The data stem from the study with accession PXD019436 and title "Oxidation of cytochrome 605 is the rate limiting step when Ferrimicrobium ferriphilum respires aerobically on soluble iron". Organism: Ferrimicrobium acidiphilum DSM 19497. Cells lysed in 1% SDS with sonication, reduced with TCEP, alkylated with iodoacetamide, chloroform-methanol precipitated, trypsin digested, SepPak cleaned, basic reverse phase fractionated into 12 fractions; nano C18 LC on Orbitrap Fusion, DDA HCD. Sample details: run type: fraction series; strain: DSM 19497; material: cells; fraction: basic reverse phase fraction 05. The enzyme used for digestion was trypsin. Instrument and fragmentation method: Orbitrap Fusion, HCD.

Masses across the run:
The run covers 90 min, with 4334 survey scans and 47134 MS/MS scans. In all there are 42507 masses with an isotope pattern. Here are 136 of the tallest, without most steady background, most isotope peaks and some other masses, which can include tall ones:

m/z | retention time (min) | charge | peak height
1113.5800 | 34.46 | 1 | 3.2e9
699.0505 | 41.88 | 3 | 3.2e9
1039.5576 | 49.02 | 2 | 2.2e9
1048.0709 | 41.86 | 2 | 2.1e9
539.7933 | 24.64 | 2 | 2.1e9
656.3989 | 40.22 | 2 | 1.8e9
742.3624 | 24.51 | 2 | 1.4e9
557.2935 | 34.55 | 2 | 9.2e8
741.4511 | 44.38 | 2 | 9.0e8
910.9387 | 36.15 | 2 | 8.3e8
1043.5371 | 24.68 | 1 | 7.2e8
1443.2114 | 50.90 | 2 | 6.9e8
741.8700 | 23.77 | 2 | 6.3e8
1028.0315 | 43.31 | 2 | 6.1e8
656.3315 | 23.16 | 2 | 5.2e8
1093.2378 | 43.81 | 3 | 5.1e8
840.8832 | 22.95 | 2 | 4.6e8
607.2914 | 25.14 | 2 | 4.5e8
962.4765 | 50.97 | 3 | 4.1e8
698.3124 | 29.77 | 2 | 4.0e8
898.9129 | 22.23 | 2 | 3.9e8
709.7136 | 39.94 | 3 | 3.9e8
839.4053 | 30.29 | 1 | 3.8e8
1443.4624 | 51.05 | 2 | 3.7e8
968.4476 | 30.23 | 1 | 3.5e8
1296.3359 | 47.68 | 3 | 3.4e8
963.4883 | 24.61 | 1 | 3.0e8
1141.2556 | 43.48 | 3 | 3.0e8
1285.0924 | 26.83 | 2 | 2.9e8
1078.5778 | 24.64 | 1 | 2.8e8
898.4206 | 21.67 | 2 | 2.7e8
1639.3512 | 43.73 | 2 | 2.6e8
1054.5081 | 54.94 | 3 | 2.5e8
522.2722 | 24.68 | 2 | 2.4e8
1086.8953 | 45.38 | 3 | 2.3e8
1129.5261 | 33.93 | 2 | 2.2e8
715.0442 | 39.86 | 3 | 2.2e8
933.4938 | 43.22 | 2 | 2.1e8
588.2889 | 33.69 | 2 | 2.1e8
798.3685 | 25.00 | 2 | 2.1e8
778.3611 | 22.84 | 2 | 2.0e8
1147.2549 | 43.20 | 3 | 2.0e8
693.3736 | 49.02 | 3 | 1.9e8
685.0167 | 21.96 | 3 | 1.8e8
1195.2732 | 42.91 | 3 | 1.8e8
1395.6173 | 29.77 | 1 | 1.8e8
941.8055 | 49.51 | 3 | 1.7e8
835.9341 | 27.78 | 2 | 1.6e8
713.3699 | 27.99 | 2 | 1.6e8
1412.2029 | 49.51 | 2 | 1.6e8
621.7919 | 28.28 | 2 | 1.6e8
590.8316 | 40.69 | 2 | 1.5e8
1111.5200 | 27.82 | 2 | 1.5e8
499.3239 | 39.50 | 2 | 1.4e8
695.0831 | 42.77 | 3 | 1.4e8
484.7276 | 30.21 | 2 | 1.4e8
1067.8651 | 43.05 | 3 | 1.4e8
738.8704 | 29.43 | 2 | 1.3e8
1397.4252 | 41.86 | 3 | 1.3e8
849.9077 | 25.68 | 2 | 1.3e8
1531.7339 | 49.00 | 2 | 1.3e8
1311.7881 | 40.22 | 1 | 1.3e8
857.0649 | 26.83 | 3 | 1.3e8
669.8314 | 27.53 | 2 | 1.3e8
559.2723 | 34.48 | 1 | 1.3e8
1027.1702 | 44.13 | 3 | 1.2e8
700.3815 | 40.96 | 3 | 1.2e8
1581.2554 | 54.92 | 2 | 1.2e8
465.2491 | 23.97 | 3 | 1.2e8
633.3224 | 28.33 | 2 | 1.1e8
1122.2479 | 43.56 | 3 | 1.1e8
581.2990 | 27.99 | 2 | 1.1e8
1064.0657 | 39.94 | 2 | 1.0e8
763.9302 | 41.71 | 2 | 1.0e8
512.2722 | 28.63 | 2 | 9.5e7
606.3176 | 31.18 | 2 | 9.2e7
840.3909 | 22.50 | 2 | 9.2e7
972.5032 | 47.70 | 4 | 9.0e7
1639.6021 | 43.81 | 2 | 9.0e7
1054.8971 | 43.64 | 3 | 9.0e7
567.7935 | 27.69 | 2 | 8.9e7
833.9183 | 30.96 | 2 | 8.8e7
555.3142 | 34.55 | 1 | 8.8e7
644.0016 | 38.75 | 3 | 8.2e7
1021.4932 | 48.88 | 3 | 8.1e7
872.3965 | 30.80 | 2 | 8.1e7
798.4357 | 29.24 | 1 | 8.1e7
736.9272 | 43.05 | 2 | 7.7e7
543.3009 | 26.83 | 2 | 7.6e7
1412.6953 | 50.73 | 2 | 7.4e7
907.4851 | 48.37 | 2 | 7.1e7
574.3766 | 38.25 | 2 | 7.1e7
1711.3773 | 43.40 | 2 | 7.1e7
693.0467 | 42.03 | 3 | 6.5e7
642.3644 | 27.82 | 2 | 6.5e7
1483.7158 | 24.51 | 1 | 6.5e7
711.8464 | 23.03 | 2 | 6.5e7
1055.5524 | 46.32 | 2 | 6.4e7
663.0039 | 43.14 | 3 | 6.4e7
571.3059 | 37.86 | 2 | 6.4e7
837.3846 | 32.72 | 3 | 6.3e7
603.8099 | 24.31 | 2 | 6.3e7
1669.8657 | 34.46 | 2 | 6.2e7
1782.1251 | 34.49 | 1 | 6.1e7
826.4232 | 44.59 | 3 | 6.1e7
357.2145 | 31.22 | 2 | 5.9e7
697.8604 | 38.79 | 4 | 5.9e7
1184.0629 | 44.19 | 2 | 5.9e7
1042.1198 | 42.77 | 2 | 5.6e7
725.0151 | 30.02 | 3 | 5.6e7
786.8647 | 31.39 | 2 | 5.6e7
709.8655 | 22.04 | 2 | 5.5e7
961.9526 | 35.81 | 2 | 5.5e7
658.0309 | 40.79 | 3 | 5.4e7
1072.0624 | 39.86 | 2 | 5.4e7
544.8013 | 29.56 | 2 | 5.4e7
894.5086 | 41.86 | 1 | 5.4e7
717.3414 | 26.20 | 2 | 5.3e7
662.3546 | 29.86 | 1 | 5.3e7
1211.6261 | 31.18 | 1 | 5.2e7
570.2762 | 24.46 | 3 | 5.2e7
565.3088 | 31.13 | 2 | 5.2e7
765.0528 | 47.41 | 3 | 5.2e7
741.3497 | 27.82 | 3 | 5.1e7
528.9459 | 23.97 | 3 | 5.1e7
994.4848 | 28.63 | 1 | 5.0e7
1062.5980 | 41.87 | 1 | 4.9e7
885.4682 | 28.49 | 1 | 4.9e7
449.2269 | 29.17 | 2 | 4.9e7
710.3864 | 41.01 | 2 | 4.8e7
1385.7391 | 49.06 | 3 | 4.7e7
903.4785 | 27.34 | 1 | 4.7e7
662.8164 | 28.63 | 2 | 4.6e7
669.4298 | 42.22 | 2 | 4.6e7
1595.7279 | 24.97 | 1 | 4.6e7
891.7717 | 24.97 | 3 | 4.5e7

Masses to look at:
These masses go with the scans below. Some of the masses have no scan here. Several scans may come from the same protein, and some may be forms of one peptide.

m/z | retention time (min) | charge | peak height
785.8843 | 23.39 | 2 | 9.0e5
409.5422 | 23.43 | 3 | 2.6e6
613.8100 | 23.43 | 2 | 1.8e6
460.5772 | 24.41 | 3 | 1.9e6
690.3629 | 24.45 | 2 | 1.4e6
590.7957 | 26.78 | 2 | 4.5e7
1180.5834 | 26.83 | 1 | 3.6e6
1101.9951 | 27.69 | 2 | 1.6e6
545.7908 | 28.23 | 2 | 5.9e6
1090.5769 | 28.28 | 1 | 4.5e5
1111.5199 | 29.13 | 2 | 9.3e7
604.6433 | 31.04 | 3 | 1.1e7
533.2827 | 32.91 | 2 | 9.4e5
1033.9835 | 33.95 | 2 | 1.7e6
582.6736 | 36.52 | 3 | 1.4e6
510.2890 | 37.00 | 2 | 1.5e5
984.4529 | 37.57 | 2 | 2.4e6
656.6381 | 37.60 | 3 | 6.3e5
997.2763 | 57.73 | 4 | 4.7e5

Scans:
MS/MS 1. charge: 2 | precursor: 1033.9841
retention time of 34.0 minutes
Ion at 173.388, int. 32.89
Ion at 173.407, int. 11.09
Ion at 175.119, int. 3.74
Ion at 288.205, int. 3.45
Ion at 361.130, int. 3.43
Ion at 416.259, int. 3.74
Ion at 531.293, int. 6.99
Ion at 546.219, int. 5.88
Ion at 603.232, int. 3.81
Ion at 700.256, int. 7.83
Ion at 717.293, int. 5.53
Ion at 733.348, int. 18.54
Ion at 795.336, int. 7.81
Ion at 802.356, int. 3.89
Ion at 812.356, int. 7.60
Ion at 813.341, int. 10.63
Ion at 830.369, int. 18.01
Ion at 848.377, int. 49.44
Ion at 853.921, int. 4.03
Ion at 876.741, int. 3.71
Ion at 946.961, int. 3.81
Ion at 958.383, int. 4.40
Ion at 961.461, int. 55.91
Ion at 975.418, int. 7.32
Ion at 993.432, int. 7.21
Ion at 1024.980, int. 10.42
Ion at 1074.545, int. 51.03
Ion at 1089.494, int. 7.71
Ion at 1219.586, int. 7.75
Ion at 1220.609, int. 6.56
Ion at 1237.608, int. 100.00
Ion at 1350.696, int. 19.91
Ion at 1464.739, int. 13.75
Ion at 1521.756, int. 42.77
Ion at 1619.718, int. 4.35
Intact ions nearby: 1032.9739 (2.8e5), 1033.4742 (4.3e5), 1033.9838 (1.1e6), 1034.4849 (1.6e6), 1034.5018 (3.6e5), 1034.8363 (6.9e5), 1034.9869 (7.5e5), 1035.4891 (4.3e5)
Peptide call: SSADGQGNIYLLDSDDQIR, very high
Source protein: Tryptophan--tRNA ligase (trpS, A0A0D8FX80)
Marked peaks: 1237.608 [y10]; 961.461 [y8]; 1074.545 [y9]; 848.377 [y7]; 1521.756 [y13]; 1350.696 [y11]; 733.348 [y6]; 830.369 [b9]; 1464.739 [y12]; 813.341 [b9-17]; 1024.980 [precursor-18^2+]; 700.256 [b8-17]; 1219.586 [b12]; 1089.494 [b11-17]; 812.356 [b9-18]; 975.418 [b10-18]; 993.432 [b10]; 531.293 [y4]; 546.219 [b6]; 717.293 [b8]; 853.921 [y15^2+]; 603.232 [b7]; 946.961 [y17^2+]; 175.119 [y1]; 416.259 [y3]; 288.205 [y2]; 361.130 [b4]

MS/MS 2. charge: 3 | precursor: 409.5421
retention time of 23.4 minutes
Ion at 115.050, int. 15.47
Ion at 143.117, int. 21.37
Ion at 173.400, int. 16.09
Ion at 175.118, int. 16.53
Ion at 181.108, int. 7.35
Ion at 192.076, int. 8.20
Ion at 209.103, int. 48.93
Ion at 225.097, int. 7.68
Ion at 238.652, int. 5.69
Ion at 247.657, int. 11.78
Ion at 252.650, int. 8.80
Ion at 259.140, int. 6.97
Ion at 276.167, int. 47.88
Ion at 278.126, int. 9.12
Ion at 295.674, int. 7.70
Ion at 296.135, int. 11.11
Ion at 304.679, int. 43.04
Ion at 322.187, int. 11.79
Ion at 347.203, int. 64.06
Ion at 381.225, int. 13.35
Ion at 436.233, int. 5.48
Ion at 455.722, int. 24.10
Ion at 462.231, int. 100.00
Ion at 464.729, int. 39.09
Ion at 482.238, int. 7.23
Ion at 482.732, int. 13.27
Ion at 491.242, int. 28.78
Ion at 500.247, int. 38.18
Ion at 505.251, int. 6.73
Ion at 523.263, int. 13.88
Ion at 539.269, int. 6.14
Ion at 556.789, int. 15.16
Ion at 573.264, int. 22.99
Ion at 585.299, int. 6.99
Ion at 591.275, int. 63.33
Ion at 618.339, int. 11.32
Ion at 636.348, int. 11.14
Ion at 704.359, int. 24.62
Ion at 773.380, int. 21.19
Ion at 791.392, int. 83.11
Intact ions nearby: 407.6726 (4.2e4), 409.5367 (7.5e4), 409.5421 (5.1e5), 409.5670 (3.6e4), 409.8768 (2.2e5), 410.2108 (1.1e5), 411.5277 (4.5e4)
Peptide call: GGLAHSIEDATR, very high
Source protein: Carbamoyl phosphate synthase large chain (carB, A0A0D8FSU5)
Marked peaks: 462.231 [y4]; 791.392 [y7]; 347.203 [y3]; 591.275 [y5]; 209.103 [AH internal]; 276.167 [y2]; 464.729 [y8^2+]; 500.247 [y9^2+]; 491.242 [y9-18^2+]; 704.359 [y6]; 455.722 [y8-18^2+]; 573.264 [y5-18]; 773.380 [y7-18]; 175.118 [y1]; 115.050 [b2]; 556.789 [y10^2+]; 523.263 [b6]; 322.187 [LAH internal]; 618.339 [b7-18]; 636.348 [b7]; 296.135 [AHS internal]; 278.126 [AHS-18 internal]; 225.097 [HS internal]; 181.108 [AH-28 internal]; 585.299 [y11^2+]; 259.140 [y2-17]; 505.251 [b6-18]; 436.233 [b5]

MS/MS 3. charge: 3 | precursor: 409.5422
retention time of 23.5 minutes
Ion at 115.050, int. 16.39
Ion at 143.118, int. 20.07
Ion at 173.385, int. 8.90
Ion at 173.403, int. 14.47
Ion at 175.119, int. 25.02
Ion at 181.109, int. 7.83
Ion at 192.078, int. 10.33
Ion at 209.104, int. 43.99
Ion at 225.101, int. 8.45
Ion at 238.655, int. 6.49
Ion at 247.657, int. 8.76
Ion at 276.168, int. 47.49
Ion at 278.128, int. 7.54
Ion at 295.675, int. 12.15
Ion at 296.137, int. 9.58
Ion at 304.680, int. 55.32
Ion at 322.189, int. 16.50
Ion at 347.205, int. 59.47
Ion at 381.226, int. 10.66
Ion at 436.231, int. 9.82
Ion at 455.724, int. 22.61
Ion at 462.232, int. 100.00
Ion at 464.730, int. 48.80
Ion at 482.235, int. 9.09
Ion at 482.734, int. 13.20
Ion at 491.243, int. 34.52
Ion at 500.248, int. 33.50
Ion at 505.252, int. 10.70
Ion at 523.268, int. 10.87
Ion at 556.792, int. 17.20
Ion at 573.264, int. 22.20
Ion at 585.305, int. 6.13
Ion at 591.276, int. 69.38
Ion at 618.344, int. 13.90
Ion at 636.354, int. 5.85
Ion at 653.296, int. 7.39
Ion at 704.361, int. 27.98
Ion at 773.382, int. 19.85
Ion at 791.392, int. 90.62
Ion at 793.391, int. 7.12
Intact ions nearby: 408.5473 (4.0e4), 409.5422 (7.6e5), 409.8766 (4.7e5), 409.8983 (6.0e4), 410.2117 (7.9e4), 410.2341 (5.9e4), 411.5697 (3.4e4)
The same precursor as scan 2 and at about the same time. Shared peaks include scan 2's y4, y5, y6, y7, y8^2+, y9^2+, y10^2+ and y11^2+.
Peptide call: GGLAHSIEDATR, very high
Source protein: Carbamoyl phosphate synthase large chain (carB, A0A0D8FSU5)
Marked peaks: 462.232 [y4]; 791.392 [y7]; 591.276 [y5]; 347.205 [y3]; 464.730 [y8^2+]; 276.168 [y2]; 209.104 [AH internal]; 491.243 [y9-18^2+]; 500.248 [y9^2+]; 704.361 [y6]; 175.119 [y1]; 455.724 [y8-18^2+]; 573.264 [y5-18]; 773.382 [y7-18]; 556.792 [y10^2+]; 322.189 [LAH internal]; 115.050 [b2]; 618.344 [b7-18]; 523.268 [b6]; 505.252 [b6-18]; 436.231 [b5]; 296.137 [y5^2+]; 225.101 [HS internal]; 181.109 [AH-28 internal]; 585.305 [y11^2+]; 636.354 [b7]

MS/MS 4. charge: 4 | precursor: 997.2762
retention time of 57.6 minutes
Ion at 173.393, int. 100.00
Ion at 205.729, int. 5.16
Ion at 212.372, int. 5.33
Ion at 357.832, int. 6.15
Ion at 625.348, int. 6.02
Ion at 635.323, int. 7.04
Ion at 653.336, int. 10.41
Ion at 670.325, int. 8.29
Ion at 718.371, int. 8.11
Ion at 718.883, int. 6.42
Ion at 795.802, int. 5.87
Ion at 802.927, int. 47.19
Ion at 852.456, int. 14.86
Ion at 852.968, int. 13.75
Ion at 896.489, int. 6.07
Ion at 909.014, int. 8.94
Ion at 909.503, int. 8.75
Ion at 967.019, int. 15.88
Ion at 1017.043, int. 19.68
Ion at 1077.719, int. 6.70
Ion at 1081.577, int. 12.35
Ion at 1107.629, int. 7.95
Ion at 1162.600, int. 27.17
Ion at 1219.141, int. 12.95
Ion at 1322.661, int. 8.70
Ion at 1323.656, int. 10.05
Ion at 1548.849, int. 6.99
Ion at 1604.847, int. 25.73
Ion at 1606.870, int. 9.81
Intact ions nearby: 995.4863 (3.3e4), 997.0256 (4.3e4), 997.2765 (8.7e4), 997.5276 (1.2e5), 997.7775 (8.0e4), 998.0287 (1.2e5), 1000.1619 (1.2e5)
Peptide call: AGLFTYPALMAADILLYQTDLVPVGEDQIQHIELAR as its M+1 isotope, high
Source protein: Tryptophan--tRNA ligase (trpS, A0A0D8FX80)
Marked peaks: 802.927 [y14^2+]; 1162.600 [y20^2+]; 1604.847 [y14]; 1017.043 [y18^2+]; 852.456 [y15^2+]; 1219.141 [y21^2+]; 653.336 [b6]; 1323.656 [b13 isotope]; 909.014 [y16^2+]; 1322.661 [b13]; 1107.629 [y9]; 635.323 [b6-18]

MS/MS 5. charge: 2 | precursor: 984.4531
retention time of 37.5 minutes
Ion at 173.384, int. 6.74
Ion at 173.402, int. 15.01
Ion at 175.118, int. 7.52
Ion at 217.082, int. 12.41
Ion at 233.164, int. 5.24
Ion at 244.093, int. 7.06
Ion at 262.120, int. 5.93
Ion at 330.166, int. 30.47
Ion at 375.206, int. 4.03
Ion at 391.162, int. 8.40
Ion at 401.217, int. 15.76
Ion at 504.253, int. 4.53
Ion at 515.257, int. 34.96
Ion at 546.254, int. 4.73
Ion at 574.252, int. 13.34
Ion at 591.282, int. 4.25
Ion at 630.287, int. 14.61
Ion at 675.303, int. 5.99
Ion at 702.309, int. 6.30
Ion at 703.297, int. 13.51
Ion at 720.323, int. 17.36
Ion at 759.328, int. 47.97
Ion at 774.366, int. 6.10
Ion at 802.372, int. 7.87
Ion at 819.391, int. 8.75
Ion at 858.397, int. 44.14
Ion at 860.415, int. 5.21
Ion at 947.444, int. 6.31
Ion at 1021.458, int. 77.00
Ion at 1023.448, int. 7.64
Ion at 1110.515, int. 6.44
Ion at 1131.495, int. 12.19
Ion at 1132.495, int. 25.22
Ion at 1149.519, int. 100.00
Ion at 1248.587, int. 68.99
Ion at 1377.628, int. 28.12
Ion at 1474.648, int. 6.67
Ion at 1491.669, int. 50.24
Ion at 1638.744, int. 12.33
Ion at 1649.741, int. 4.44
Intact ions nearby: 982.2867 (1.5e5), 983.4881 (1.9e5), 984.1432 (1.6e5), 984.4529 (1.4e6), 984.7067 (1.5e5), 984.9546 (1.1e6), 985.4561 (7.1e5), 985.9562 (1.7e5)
Peptide call: TDLFNEVQYVEDNPER, very high
Source protein: Tryptophan--tRNA ligase (trpS, A0A0D8FX80)
Marked peaks: 1149.519 [y9]; 1021.458 [y8]; 1248.587 [y10]; 1491.669 [y12]; 759.328 [y6]; 858.397 [y7]; 515.257 [y4]; 330.166 [b3]; 1377.628 [y11]; 1132.495 [y9-17]; 720.323 [b6]; 401.217 [y3]; 630.287 [y5]; 703.297 [b6-17]; 574.252 [b5-17]; 217.082 [b2]; 1638.744 [y13]; 819.391 [b7]; 391.162 [FNE internal]; 802.372 [b7-17]; 175.118 [y1]; 244.093 [NE internal]; 1474.648 [y12-17]; 1110.515 [b9]; 947.444 [b8]; 702.309 [b6-18]; 262.120 [FN internal]; 591.282 [b5]; 375.206 [LFN internal]

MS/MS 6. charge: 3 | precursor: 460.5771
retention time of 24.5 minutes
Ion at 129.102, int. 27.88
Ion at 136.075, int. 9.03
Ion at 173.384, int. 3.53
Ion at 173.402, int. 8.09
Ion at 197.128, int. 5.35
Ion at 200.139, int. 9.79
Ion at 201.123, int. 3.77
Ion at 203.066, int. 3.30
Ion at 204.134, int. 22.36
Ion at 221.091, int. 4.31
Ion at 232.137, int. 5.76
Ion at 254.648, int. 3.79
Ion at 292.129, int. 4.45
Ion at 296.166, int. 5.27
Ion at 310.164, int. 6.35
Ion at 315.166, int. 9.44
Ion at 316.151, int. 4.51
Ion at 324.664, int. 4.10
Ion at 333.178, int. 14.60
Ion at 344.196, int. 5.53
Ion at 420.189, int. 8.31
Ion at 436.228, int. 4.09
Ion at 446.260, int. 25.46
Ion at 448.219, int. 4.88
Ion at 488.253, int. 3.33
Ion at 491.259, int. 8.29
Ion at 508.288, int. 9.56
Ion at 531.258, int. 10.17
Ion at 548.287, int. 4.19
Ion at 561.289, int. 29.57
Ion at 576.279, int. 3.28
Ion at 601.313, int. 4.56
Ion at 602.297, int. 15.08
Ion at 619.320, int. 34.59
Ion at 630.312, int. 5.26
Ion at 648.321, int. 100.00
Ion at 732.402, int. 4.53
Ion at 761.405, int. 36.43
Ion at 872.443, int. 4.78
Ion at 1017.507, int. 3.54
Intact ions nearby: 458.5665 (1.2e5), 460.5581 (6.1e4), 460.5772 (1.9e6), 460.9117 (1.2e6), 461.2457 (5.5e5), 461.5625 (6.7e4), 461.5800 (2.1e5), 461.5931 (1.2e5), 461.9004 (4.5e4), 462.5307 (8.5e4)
Peptide call: AKYGAQISDLEGK, very high
Source protein: Uncharacterized protein (FEAC_02510, A0A0D8FY44)
Marked peaks: 648.321 [y6]; 761.405 [y7]; 619.320 [b6]; 561.289 [y5]; 129.102 [y1-18]; 446.260 [y4]; 204.134 [y2]; 602.297 [b6-17]; 333.178 [y3]; 200.139 [b2]; 315.166 [y3-18]; 136.075 [immonium Y]; 420.189 [YGAQ internal]; 491.259 [b5]; 310.164 [b6^2+]; 630.312 [y6-18]; 872.443 [y8-17]; 601.313 [b6-18]; 732.402 [b7]; 316.151 [y3-17]; 292.129 [YGA internal]; 221.091 [YG internal]; 324.664 [y6^2+]; 436.228 [y8-18^2+]; 201.123 [IS internal]; 203.066 [SD internal]

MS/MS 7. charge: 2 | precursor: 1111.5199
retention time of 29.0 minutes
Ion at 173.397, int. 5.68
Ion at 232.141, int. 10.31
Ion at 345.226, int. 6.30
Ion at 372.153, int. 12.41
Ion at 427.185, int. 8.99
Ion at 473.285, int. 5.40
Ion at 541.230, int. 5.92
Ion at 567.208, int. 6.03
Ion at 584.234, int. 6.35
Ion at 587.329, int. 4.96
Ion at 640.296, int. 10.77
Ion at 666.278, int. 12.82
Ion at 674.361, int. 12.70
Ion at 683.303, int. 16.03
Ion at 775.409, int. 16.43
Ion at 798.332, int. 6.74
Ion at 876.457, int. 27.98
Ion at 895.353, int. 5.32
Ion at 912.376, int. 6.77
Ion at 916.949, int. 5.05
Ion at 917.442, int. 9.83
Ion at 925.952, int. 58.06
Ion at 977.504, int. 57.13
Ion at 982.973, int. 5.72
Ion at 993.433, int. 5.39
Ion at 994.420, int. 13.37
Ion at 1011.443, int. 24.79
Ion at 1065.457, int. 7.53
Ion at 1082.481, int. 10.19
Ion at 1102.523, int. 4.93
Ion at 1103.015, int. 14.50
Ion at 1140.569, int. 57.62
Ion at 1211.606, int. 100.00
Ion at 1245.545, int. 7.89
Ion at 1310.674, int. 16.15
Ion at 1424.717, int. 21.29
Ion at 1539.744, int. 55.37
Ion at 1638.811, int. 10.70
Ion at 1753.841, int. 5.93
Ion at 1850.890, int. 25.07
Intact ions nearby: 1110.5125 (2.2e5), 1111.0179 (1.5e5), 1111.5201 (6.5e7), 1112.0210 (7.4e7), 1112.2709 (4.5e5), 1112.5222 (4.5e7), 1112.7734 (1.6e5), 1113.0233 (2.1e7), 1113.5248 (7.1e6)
Peptide call: unidentified

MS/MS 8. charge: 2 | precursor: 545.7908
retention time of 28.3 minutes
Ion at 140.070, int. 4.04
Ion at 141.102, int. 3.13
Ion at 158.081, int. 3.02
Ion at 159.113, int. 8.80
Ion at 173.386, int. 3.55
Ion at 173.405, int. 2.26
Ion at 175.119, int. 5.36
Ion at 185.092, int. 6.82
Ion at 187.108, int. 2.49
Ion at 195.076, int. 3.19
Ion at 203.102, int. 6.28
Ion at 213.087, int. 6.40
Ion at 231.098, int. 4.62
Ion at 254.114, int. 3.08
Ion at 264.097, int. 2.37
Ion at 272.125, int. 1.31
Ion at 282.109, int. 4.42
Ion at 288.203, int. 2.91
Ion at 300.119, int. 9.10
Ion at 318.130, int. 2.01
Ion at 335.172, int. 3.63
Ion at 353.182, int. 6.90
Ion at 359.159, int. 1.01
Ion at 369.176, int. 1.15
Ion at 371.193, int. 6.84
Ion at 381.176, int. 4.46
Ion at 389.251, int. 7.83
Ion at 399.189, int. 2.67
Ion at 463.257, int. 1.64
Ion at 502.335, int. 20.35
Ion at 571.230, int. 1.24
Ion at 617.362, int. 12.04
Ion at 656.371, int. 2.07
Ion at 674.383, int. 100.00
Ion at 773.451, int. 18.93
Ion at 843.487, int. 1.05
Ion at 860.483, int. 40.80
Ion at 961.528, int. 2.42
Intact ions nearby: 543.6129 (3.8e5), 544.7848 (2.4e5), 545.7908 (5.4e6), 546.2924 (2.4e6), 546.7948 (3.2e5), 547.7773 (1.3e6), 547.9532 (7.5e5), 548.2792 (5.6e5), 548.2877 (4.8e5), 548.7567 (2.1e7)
Peptide call: ETSVGDLTIR, very high
Source protein: Acetophenone carboxylase gamma subunit (apc3, A0A0D8FV97)
Marked peaks: 674.383 [y6]; 860.483 [y8]; 502.335 [y4]; 773.451 [y7]; 617.362 [y5]; 300.119 [b3-18]; 159.113 [SV-28 internal]; 389.251 [y3]; 213.087 [b2-18]; 203.102 [a2]; 175.119 [y1]; 231.098 [b2]; 288.203 [y2]; 399.189 [b4-18]; 187.108 [SV internal]; 961.528 [y9]; 656.371 [y6-18]; 318.130 [b3]; 272.125 [VGD internal]; 571.230 [b6-18]; 359.159 [SVGD internal]

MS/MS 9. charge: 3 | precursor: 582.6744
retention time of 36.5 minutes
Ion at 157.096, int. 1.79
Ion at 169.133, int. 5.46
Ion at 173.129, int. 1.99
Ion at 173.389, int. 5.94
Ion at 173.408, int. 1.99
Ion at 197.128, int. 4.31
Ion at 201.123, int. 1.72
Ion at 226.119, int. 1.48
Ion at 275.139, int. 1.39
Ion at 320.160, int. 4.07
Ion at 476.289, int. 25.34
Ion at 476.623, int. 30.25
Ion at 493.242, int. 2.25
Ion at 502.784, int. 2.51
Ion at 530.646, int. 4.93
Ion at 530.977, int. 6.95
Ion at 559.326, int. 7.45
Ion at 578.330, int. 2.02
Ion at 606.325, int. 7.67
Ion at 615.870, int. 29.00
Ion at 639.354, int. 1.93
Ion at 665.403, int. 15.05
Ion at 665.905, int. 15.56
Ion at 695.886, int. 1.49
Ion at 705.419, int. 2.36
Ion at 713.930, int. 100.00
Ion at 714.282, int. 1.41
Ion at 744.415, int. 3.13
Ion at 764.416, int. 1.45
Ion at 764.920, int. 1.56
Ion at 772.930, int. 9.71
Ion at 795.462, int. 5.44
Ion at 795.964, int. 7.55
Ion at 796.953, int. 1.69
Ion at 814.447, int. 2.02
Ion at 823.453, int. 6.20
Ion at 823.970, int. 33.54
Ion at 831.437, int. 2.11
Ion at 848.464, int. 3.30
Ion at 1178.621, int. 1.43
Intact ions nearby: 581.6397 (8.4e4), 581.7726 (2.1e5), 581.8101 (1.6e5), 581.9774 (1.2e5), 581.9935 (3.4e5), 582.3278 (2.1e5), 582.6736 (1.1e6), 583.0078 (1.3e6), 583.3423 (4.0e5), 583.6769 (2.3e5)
Peptide call: VGYPVLIRPSYVLGGR, very high
Source protein: Carbamoyl phosphate synthase large chain (carB, A0A0D8FSU5)
Marked peaks: 713.930 [y13^2+]; 823.970 [y15^2+]; 476.623 [y13^3+ isotope]; 615.870 [y11^2+]; 476.289 [y13^3+]; 665.905 [y12^2+ isotope]; 665.403 [y12^2+]; 795.964 [y14^2+ isotope]; 559.326 [y10^2+]; 530.977 [y14^3+ isotope]; 169.133 [PV-28 internal]; 795.462 [y14^2+]; 530.646 [y14^3+]; 197.128 [PV internal]; 320.160 [b3]; 848.464 [y8]; 502.784 [y9^2+]; 705.419 [y13-17^2+]; 831.437 [y8-17]; 157.096 [b2]

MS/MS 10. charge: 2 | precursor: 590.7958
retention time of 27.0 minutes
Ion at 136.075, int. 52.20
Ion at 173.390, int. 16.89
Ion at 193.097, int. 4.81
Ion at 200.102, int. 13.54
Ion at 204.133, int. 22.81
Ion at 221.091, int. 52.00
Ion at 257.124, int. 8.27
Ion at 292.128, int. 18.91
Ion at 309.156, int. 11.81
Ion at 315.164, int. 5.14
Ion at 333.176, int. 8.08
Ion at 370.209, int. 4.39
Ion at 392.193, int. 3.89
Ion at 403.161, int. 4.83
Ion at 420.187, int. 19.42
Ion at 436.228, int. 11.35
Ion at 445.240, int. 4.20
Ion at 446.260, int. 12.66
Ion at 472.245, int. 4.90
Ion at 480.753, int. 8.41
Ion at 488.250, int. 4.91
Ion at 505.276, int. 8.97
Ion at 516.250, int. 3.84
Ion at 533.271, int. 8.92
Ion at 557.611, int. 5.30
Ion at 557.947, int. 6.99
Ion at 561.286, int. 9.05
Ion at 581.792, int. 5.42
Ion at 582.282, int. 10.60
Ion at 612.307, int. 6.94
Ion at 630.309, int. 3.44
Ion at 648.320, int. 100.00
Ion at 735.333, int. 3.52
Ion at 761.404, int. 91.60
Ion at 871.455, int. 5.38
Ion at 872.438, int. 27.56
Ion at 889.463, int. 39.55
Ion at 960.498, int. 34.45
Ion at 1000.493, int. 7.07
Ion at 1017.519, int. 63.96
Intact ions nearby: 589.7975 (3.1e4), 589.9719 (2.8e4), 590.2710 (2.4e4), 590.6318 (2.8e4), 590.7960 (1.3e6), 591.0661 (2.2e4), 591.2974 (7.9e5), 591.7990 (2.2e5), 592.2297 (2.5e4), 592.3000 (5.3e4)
Relative to scan 6, this peptide measures about 199.13 Da lighter. The peaks in common include scan 6's y2, y3, y4, y5, y6 and y7. Moved by the same mass: scan 6's b5 to 292.128 (b3 here), b6 to 420.187 (b4 here), b7 to 533.271 (b5 here).
Peptide call: YGAQISDLEGK, very high
Source protein: Uncharacterized protein (FEAC_02510, A0A0D8FY44)
Marked peaks: 648.320 [y6]; 761.404 [y7]; 1017.519 [y10]; 136.075 [immonium Y]; 221.091 [b2]; 889.463 [y8]; 960.498 [y9]; 872.438 [y8-17]; 204.133 [y2]; 420.187 [b4]; 292.128 [b3]; 200.102 [AQ internal]; 446.260 [y4]; 436.228 [y8-18^2+]; 582.282 [precursor-17^2+]; 561.286 [y5]; 505.276 [a5]; 533.271 [b5]; 480.753 [y9^2+]; 257.124 [GAQ internal]; 333.176 [y3]; 1000.493 [y10-17]; 581.792 [precursor-18^2+]; 871.455 [y8-18]; 315.164 [y3-18]; 472.245 [y9-17^2+]; 403.161 [b4-17]; 193.097 [a2]; 370.209 [GAQI internal]; 445.240 [y8^2+]; 392.193 [a4]; 516.250 [b5-17]; 735.333 [b7]; 630.309 [y6-18]

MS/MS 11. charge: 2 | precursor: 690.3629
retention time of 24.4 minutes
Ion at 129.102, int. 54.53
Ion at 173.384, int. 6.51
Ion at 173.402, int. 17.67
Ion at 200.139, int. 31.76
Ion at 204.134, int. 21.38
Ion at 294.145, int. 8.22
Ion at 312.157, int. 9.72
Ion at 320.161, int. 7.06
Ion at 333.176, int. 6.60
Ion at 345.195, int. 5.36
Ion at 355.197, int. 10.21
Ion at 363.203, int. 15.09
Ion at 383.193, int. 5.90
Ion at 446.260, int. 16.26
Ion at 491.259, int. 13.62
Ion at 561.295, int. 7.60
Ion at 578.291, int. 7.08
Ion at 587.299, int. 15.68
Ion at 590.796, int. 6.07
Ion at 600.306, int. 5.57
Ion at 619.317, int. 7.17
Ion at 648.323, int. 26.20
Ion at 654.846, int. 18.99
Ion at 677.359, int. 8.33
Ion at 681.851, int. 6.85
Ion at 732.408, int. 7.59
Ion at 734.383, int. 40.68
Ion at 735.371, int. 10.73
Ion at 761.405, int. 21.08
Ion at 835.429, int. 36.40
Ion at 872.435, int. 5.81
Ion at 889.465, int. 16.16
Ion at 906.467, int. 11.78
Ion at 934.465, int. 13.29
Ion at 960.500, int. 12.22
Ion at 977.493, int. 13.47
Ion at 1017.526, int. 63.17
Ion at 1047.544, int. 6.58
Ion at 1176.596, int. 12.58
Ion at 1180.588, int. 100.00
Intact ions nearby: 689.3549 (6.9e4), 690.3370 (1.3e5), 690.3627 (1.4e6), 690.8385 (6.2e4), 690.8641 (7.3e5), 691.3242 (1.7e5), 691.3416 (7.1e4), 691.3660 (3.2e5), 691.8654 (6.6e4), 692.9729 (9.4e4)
Same neutral mass as scan 6, in a different charge state and at about the same time. Recurring here: that scan's b6, b7, y2, y3, y4, y5, y6 and y7.
Peptide call: AKYGAQISDLEGK, very high
Source protein: Uncharacterized protein (FEAC_02510, A0A0D8FY44)
Marked peaks: 1180.588 [y11]; 1017.526 [y10]; 129.102 [y1-18]; 200.139 [b2]; 648.323 [y6]; 204.134 [y2]; 761.405 [y7]; 654.846 [y12^2+]; 446.260 [y4]; 889.465 [y8]; 363.203 [b3]; 491.259 [b5]; 934.465 [b9]; 1176.596 [b11]; 960.500 [y9]; 906.467 [a9]; 561.295 [y5]; 732.408 [b7]; 619.317 [b6]; 681.851 [precursor-17^2+]; 333.176 [y3]; 1047.544 [b10]; 590.796 [y11^2+]; 872.435 [y8-17]; 345.195 [b3-18]

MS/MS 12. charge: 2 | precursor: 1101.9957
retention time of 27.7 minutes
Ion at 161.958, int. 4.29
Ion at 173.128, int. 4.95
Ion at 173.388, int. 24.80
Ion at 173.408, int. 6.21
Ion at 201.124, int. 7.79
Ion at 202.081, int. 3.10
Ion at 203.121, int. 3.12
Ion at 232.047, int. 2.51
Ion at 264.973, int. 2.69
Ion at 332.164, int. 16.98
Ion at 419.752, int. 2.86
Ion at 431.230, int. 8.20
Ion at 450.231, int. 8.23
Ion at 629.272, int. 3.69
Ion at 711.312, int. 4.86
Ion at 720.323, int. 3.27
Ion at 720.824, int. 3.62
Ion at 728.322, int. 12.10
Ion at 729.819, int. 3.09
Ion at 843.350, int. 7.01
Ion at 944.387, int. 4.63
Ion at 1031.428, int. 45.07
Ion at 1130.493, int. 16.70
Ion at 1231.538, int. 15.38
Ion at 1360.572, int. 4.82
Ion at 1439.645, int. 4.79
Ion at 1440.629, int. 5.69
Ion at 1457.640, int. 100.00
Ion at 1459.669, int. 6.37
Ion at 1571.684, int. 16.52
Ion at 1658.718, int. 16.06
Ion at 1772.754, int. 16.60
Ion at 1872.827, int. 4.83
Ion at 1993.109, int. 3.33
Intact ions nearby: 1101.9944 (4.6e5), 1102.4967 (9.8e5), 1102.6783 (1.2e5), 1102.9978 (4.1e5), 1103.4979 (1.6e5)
Peptide call: TVMVNSNPETVSTDYDTSSR, very high
Source protein: Carbamoyl phosphate synthase large chain (carB, A0A0D8FSU5)
Marked peaks: 1457.640 [y13]; 1031.428 [y9]; 332.164 [b3]; 1130.493 [y10]; 1772.754 [y16]; 1571.684 [y14]; 1658.718 [y15]; 1231.538 [y11]; 728.322 [y6]; 450.231 [y4]; 431.230 [b4]; 201.124 [b2]; 843.350 [y7]; 1440.629 [y13-17]; 173.128 [a2]; 1360.572 [y12]; 1439.645 [y13-18]; 944.387 [y8]; 720.824 [y13-18^2+ isotope]; 720.323 [y13-18^2+]; 202.081 [NS internal]

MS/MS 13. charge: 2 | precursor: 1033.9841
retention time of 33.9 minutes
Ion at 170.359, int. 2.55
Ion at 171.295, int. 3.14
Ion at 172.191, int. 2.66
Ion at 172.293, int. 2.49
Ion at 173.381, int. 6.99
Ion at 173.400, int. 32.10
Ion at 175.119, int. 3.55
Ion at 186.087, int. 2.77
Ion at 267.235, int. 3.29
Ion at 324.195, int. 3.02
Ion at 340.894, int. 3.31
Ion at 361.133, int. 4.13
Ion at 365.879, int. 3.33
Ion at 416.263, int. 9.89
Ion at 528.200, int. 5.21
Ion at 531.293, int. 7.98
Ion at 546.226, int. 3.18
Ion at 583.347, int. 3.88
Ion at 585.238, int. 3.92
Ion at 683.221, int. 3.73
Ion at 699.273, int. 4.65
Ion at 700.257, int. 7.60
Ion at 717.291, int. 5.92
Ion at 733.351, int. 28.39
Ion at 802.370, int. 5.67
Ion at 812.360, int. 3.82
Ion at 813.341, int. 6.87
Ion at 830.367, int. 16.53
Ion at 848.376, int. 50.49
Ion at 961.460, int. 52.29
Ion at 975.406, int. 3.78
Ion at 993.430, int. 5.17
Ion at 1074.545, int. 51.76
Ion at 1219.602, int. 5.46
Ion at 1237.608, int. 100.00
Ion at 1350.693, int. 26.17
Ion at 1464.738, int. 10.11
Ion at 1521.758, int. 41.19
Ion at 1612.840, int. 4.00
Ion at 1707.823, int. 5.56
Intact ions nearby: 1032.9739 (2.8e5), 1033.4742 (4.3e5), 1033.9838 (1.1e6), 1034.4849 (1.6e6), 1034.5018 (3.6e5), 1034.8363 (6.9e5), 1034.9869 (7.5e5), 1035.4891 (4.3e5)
Same precursor as scan 1 and at about the same time. Recurring here: that scan's y6, y7, y8, y9, y10, y11, y12 and y13.
Peptide call: SSADGQGNIYLLDSDDQIR, very high
Source protein: Tryptophan--tRNA ligase (trpS, A0A0D8FX80)
Marked peaks: 1237.608 [y10]; 961.460 [y8]; 1074.545 [y9]; 848.376 [y7]; 1521.758 [y13]; 733.351 [y6]; 1350.693 [y11]; 830.367 [b9]; 1464.738 [y12]; 416.263 [y3]; 531.293 [y4]; 700.257 [b8-17]; 813.341 [b9-17]; 802.370 [a9]; 1219.602 [b12]; 993.430 [b10]; 699.273 [b8-18]; 361.133 [b4]; 812.360 [b9-18]; 175.119 [y1]; 186.087 [GQ internal]

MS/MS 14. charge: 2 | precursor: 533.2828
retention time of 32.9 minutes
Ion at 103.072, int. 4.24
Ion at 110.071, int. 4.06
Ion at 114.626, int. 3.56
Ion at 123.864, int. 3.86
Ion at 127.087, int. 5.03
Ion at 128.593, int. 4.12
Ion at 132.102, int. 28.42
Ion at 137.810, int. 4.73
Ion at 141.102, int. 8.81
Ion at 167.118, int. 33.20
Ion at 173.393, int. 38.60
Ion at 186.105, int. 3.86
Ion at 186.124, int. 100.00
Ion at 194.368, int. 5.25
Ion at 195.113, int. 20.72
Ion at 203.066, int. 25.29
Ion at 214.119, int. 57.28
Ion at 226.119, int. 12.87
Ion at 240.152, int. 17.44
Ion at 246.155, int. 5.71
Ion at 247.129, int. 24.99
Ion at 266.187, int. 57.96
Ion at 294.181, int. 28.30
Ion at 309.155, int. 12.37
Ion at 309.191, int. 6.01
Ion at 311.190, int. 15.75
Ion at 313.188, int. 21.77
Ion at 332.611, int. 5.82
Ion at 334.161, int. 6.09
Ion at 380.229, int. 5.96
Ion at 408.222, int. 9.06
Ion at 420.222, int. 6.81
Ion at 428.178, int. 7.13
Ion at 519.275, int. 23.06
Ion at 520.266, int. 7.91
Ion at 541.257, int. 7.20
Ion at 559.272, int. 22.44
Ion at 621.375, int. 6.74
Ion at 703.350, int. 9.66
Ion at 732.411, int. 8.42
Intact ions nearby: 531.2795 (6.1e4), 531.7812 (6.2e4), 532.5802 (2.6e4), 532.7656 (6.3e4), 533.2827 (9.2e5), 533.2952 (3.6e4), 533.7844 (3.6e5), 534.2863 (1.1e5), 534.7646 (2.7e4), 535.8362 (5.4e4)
Against scan 6, this peptide measures about 314.16 Da lighter. The peaks in common include scan 6's b7. Moved by the same mass: that scan's y4 to 132.102 (y1 here), y5 to 247.129 (y2 here), y6 to 334.161 (y3 here).
Peptide call: AKYGAQISDL, moderate
Source protein: Uncharacterized protein (FEAC_02510, A0A0D8FY44), if the peptide is right
Marked peaks: 132.102 [y1]; 247.129 [y2]; 703.350 [y7]; 732.411 [b7]; 420.222 [b4]; 334.161 [y3]

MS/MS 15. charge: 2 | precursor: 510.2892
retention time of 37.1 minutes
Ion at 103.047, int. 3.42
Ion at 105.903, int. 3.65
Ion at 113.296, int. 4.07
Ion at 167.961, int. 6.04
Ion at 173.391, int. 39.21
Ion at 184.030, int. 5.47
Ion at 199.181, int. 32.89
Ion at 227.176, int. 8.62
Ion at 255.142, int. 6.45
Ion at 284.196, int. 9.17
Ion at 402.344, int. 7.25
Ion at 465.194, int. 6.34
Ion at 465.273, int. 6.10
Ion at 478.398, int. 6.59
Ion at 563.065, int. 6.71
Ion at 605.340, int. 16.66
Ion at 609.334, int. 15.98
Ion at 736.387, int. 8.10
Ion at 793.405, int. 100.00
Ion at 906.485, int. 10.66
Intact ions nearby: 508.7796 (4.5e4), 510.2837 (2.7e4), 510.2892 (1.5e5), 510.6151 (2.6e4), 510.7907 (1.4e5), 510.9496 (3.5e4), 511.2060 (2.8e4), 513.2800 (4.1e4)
Peptide call: LLGMSFVPR, very high
Source protein: Galactose-1-phosphate uridylyltransferase (galT, A0A0D8FXY7)
Marked peaks: 793.405 [y7]; 199.181 [a2]; 605.340 [y5]; 906.485 [y8]; 284.196 [b3]; 227.176 [b2]; 736.387 [y6]; 255.142 [y2-17]

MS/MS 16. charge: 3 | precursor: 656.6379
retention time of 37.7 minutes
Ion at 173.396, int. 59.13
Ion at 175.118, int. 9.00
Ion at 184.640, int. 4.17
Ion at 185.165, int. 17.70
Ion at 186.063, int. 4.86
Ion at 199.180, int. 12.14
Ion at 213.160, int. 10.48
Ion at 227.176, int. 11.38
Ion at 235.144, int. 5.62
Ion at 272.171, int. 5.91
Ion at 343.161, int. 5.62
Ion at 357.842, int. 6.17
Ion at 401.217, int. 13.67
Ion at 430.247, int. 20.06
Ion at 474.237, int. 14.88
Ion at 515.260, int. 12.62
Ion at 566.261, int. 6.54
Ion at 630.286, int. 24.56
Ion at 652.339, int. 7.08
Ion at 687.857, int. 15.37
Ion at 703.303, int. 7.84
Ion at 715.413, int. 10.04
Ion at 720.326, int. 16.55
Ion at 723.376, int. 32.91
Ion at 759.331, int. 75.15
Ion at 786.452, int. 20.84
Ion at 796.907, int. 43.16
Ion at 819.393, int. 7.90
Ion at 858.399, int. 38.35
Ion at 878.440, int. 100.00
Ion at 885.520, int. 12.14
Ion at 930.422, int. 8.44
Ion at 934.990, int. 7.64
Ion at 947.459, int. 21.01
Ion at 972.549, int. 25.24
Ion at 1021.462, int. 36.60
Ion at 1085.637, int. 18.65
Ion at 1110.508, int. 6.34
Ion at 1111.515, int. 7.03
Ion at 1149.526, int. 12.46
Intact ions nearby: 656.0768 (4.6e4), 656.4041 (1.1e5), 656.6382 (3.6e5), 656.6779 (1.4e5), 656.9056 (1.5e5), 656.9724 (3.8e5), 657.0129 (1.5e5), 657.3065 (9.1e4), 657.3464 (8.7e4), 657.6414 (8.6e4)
The same neutral mass as scan 5, at another charge and at about the same time. The peaks in common include that scan's y1, y3, y4, y5, y6, y7, y8 and y9.
Peptide call: TDLFNEVQYVEDNPER, very high
Source protein: Tryptophan--tRNA ligase (trpS, A0A0D8FX80)
Marked peaks: 759.331 [y6]; 858.399 [y7]; 1021.462 [y8]; 630.286 [y5]; 947.459 [b8]; 720.326 [b6]; 401.217 [y3]; 515.260 [y4]; 1149.526 [y9]; 175.118 [y1]; 930.422 [b8-17]; 819.393 [b7]; 703.303 [b6-17]; 1111.515 [b9 isotope]; 566.261 [y9-18^2+]; 1110.508 [b9]; 343.161 [NEV internal]

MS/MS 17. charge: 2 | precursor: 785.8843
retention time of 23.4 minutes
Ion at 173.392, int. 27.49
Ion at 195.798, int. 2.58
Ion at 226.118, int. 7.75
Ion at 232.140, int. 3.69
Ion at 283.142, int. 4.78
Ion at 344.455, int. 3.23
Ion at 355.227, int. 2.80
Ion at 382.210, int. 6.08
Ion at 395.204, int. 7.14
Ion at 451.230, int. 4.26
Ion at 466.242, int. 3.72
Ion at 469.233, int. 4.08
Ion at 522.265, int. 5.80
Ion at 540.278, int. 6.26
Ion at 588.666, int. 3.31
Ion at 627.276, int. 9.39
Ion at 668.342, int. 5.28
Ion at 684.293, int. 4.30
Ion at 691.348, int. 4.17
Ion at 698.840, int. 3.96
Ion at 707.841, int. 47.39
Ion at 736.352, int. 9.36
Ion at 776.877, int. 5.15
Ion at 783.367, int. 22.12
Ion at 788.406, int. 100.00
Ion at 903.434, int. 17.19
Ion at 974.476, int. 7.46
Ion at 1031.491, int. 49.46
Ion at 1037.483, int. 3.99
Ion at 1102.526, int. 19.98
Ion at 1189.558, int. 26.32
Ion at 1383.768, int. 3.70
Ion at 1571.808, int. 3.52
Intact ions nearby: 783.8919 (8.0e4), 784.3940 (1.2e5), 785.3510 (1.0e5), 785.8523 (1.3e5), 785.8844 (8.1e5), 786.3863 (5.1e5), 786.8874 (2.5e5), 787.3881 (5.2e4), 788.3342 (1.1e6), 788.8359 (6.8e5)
Peptide call: VGPQSAGADPGPAAYGR, very high
Source protein: Acetophenone carboxylase gamma subunit (apc3, A0A0D8FV97)
Marked peaks: 788.406 [y8]; 1031.491 [y11]; 707.841 [y15^2+]; 1189.558 [y13]; 783.367 [b9]; 1102.526 [y12]; 903.434 [y9]; 736.352 [y16^2+]; 226.118 [PQ internal]; 974.476 [y10]; 395.204 [y3]; 540.278 [b6]; 382.210 [b4]; 522.265 [b6-18]; 668.342 [b8]; 776.877 [precursor-18^2+]; 283.142 [GPQ internal]; 451.230 [b5-18]; 691.348 [y7]; 698.840 [y15-18^2+]; 466.242 [y4]; 232.140 [y2]

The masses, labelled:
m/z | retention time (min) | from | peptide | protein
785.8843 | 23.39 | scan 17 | VGPQSAGADPGPAAYGR | apc3
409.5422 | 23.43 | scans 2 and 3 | GGLAHSIEDATR | carB
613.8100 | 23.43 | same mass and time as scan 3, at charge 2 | GGLAHSIEDATR | carB
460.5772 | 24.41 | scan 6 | AKYGAQISDLEGK | Uncharacterized protein (A0A0D8FY44)
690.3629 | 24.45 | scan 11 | AKYGAQISDLEGK | Uncharacterized protein (A0A0D8FY44)
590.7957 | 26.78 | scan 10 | YGAQISDLEGK | Uncharacterized protein (A0A0D8FY44)
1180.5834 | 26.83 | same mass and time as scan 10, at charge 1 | YGAQISDLEGK | Uncharacterized protein (A0A0D8FY44)
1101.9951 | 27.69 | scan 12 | TVMVNSNPETVSTDYDTSSR | carB
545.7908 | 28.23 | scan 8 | ETSVGDLTIR | apc3
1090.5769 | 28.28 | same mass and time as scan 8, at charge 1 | ETSVGDLTIR | apc3
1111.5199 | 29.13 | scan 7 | unknown | -
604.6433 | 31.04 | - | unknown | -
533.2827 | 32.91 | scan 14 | AKYGAQISDL (uncertain) | Uncharacterized protein (A0A0D8FY44), if the peptide is right
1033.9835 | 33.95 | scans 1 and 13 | SSADGQGNIYLLDSDDQIR | trpS
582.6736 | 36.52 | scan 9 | VGYPVLIRPSYVLGGR | carB
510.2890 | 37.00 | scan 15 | LLGMSFVPR | galT
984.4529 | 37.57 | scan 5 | TDLFNEVQYVEDNPER | trpS
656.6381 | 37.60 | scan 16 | TDLFNEVQYVEDNPER | trpS
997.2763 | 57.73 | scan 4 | AGLFTYPALMAADILLYQTDLVPVGEDQIQHIELAR as its M+1 isotope | trpS

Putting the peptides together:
- Scans 1, 4, 5, 13 and 16: 3 peptides of Tryptophan--tRNA ligase (trpS, A0A0D8FX80). These scans cover residues 124-159, 200-218 and 226-241 of its 339 residues.
- Scans 2, 3, 9 and 12: 3 peptides of Carbamoyl phosphate synthase large chain (carB, A0A0D8FSU5). These scans cover residues 148-159, 600-619 and 714-729 of its 1100 residues.
- Scans 6, 10 and 11: 2 peptides of Uncharacterized protein (FEAC_02510, A0A0D8FY44). These scans cover residues 68-80 of its 188 residues. Scan 14 may belong here too.
- Scans 8 and 17: 2 peptides of Acetophenone carboxylase gamma subunit (apc3, A0A0D8FV97). These scans cover residues 310-319 and 347-363 of its 683 residues.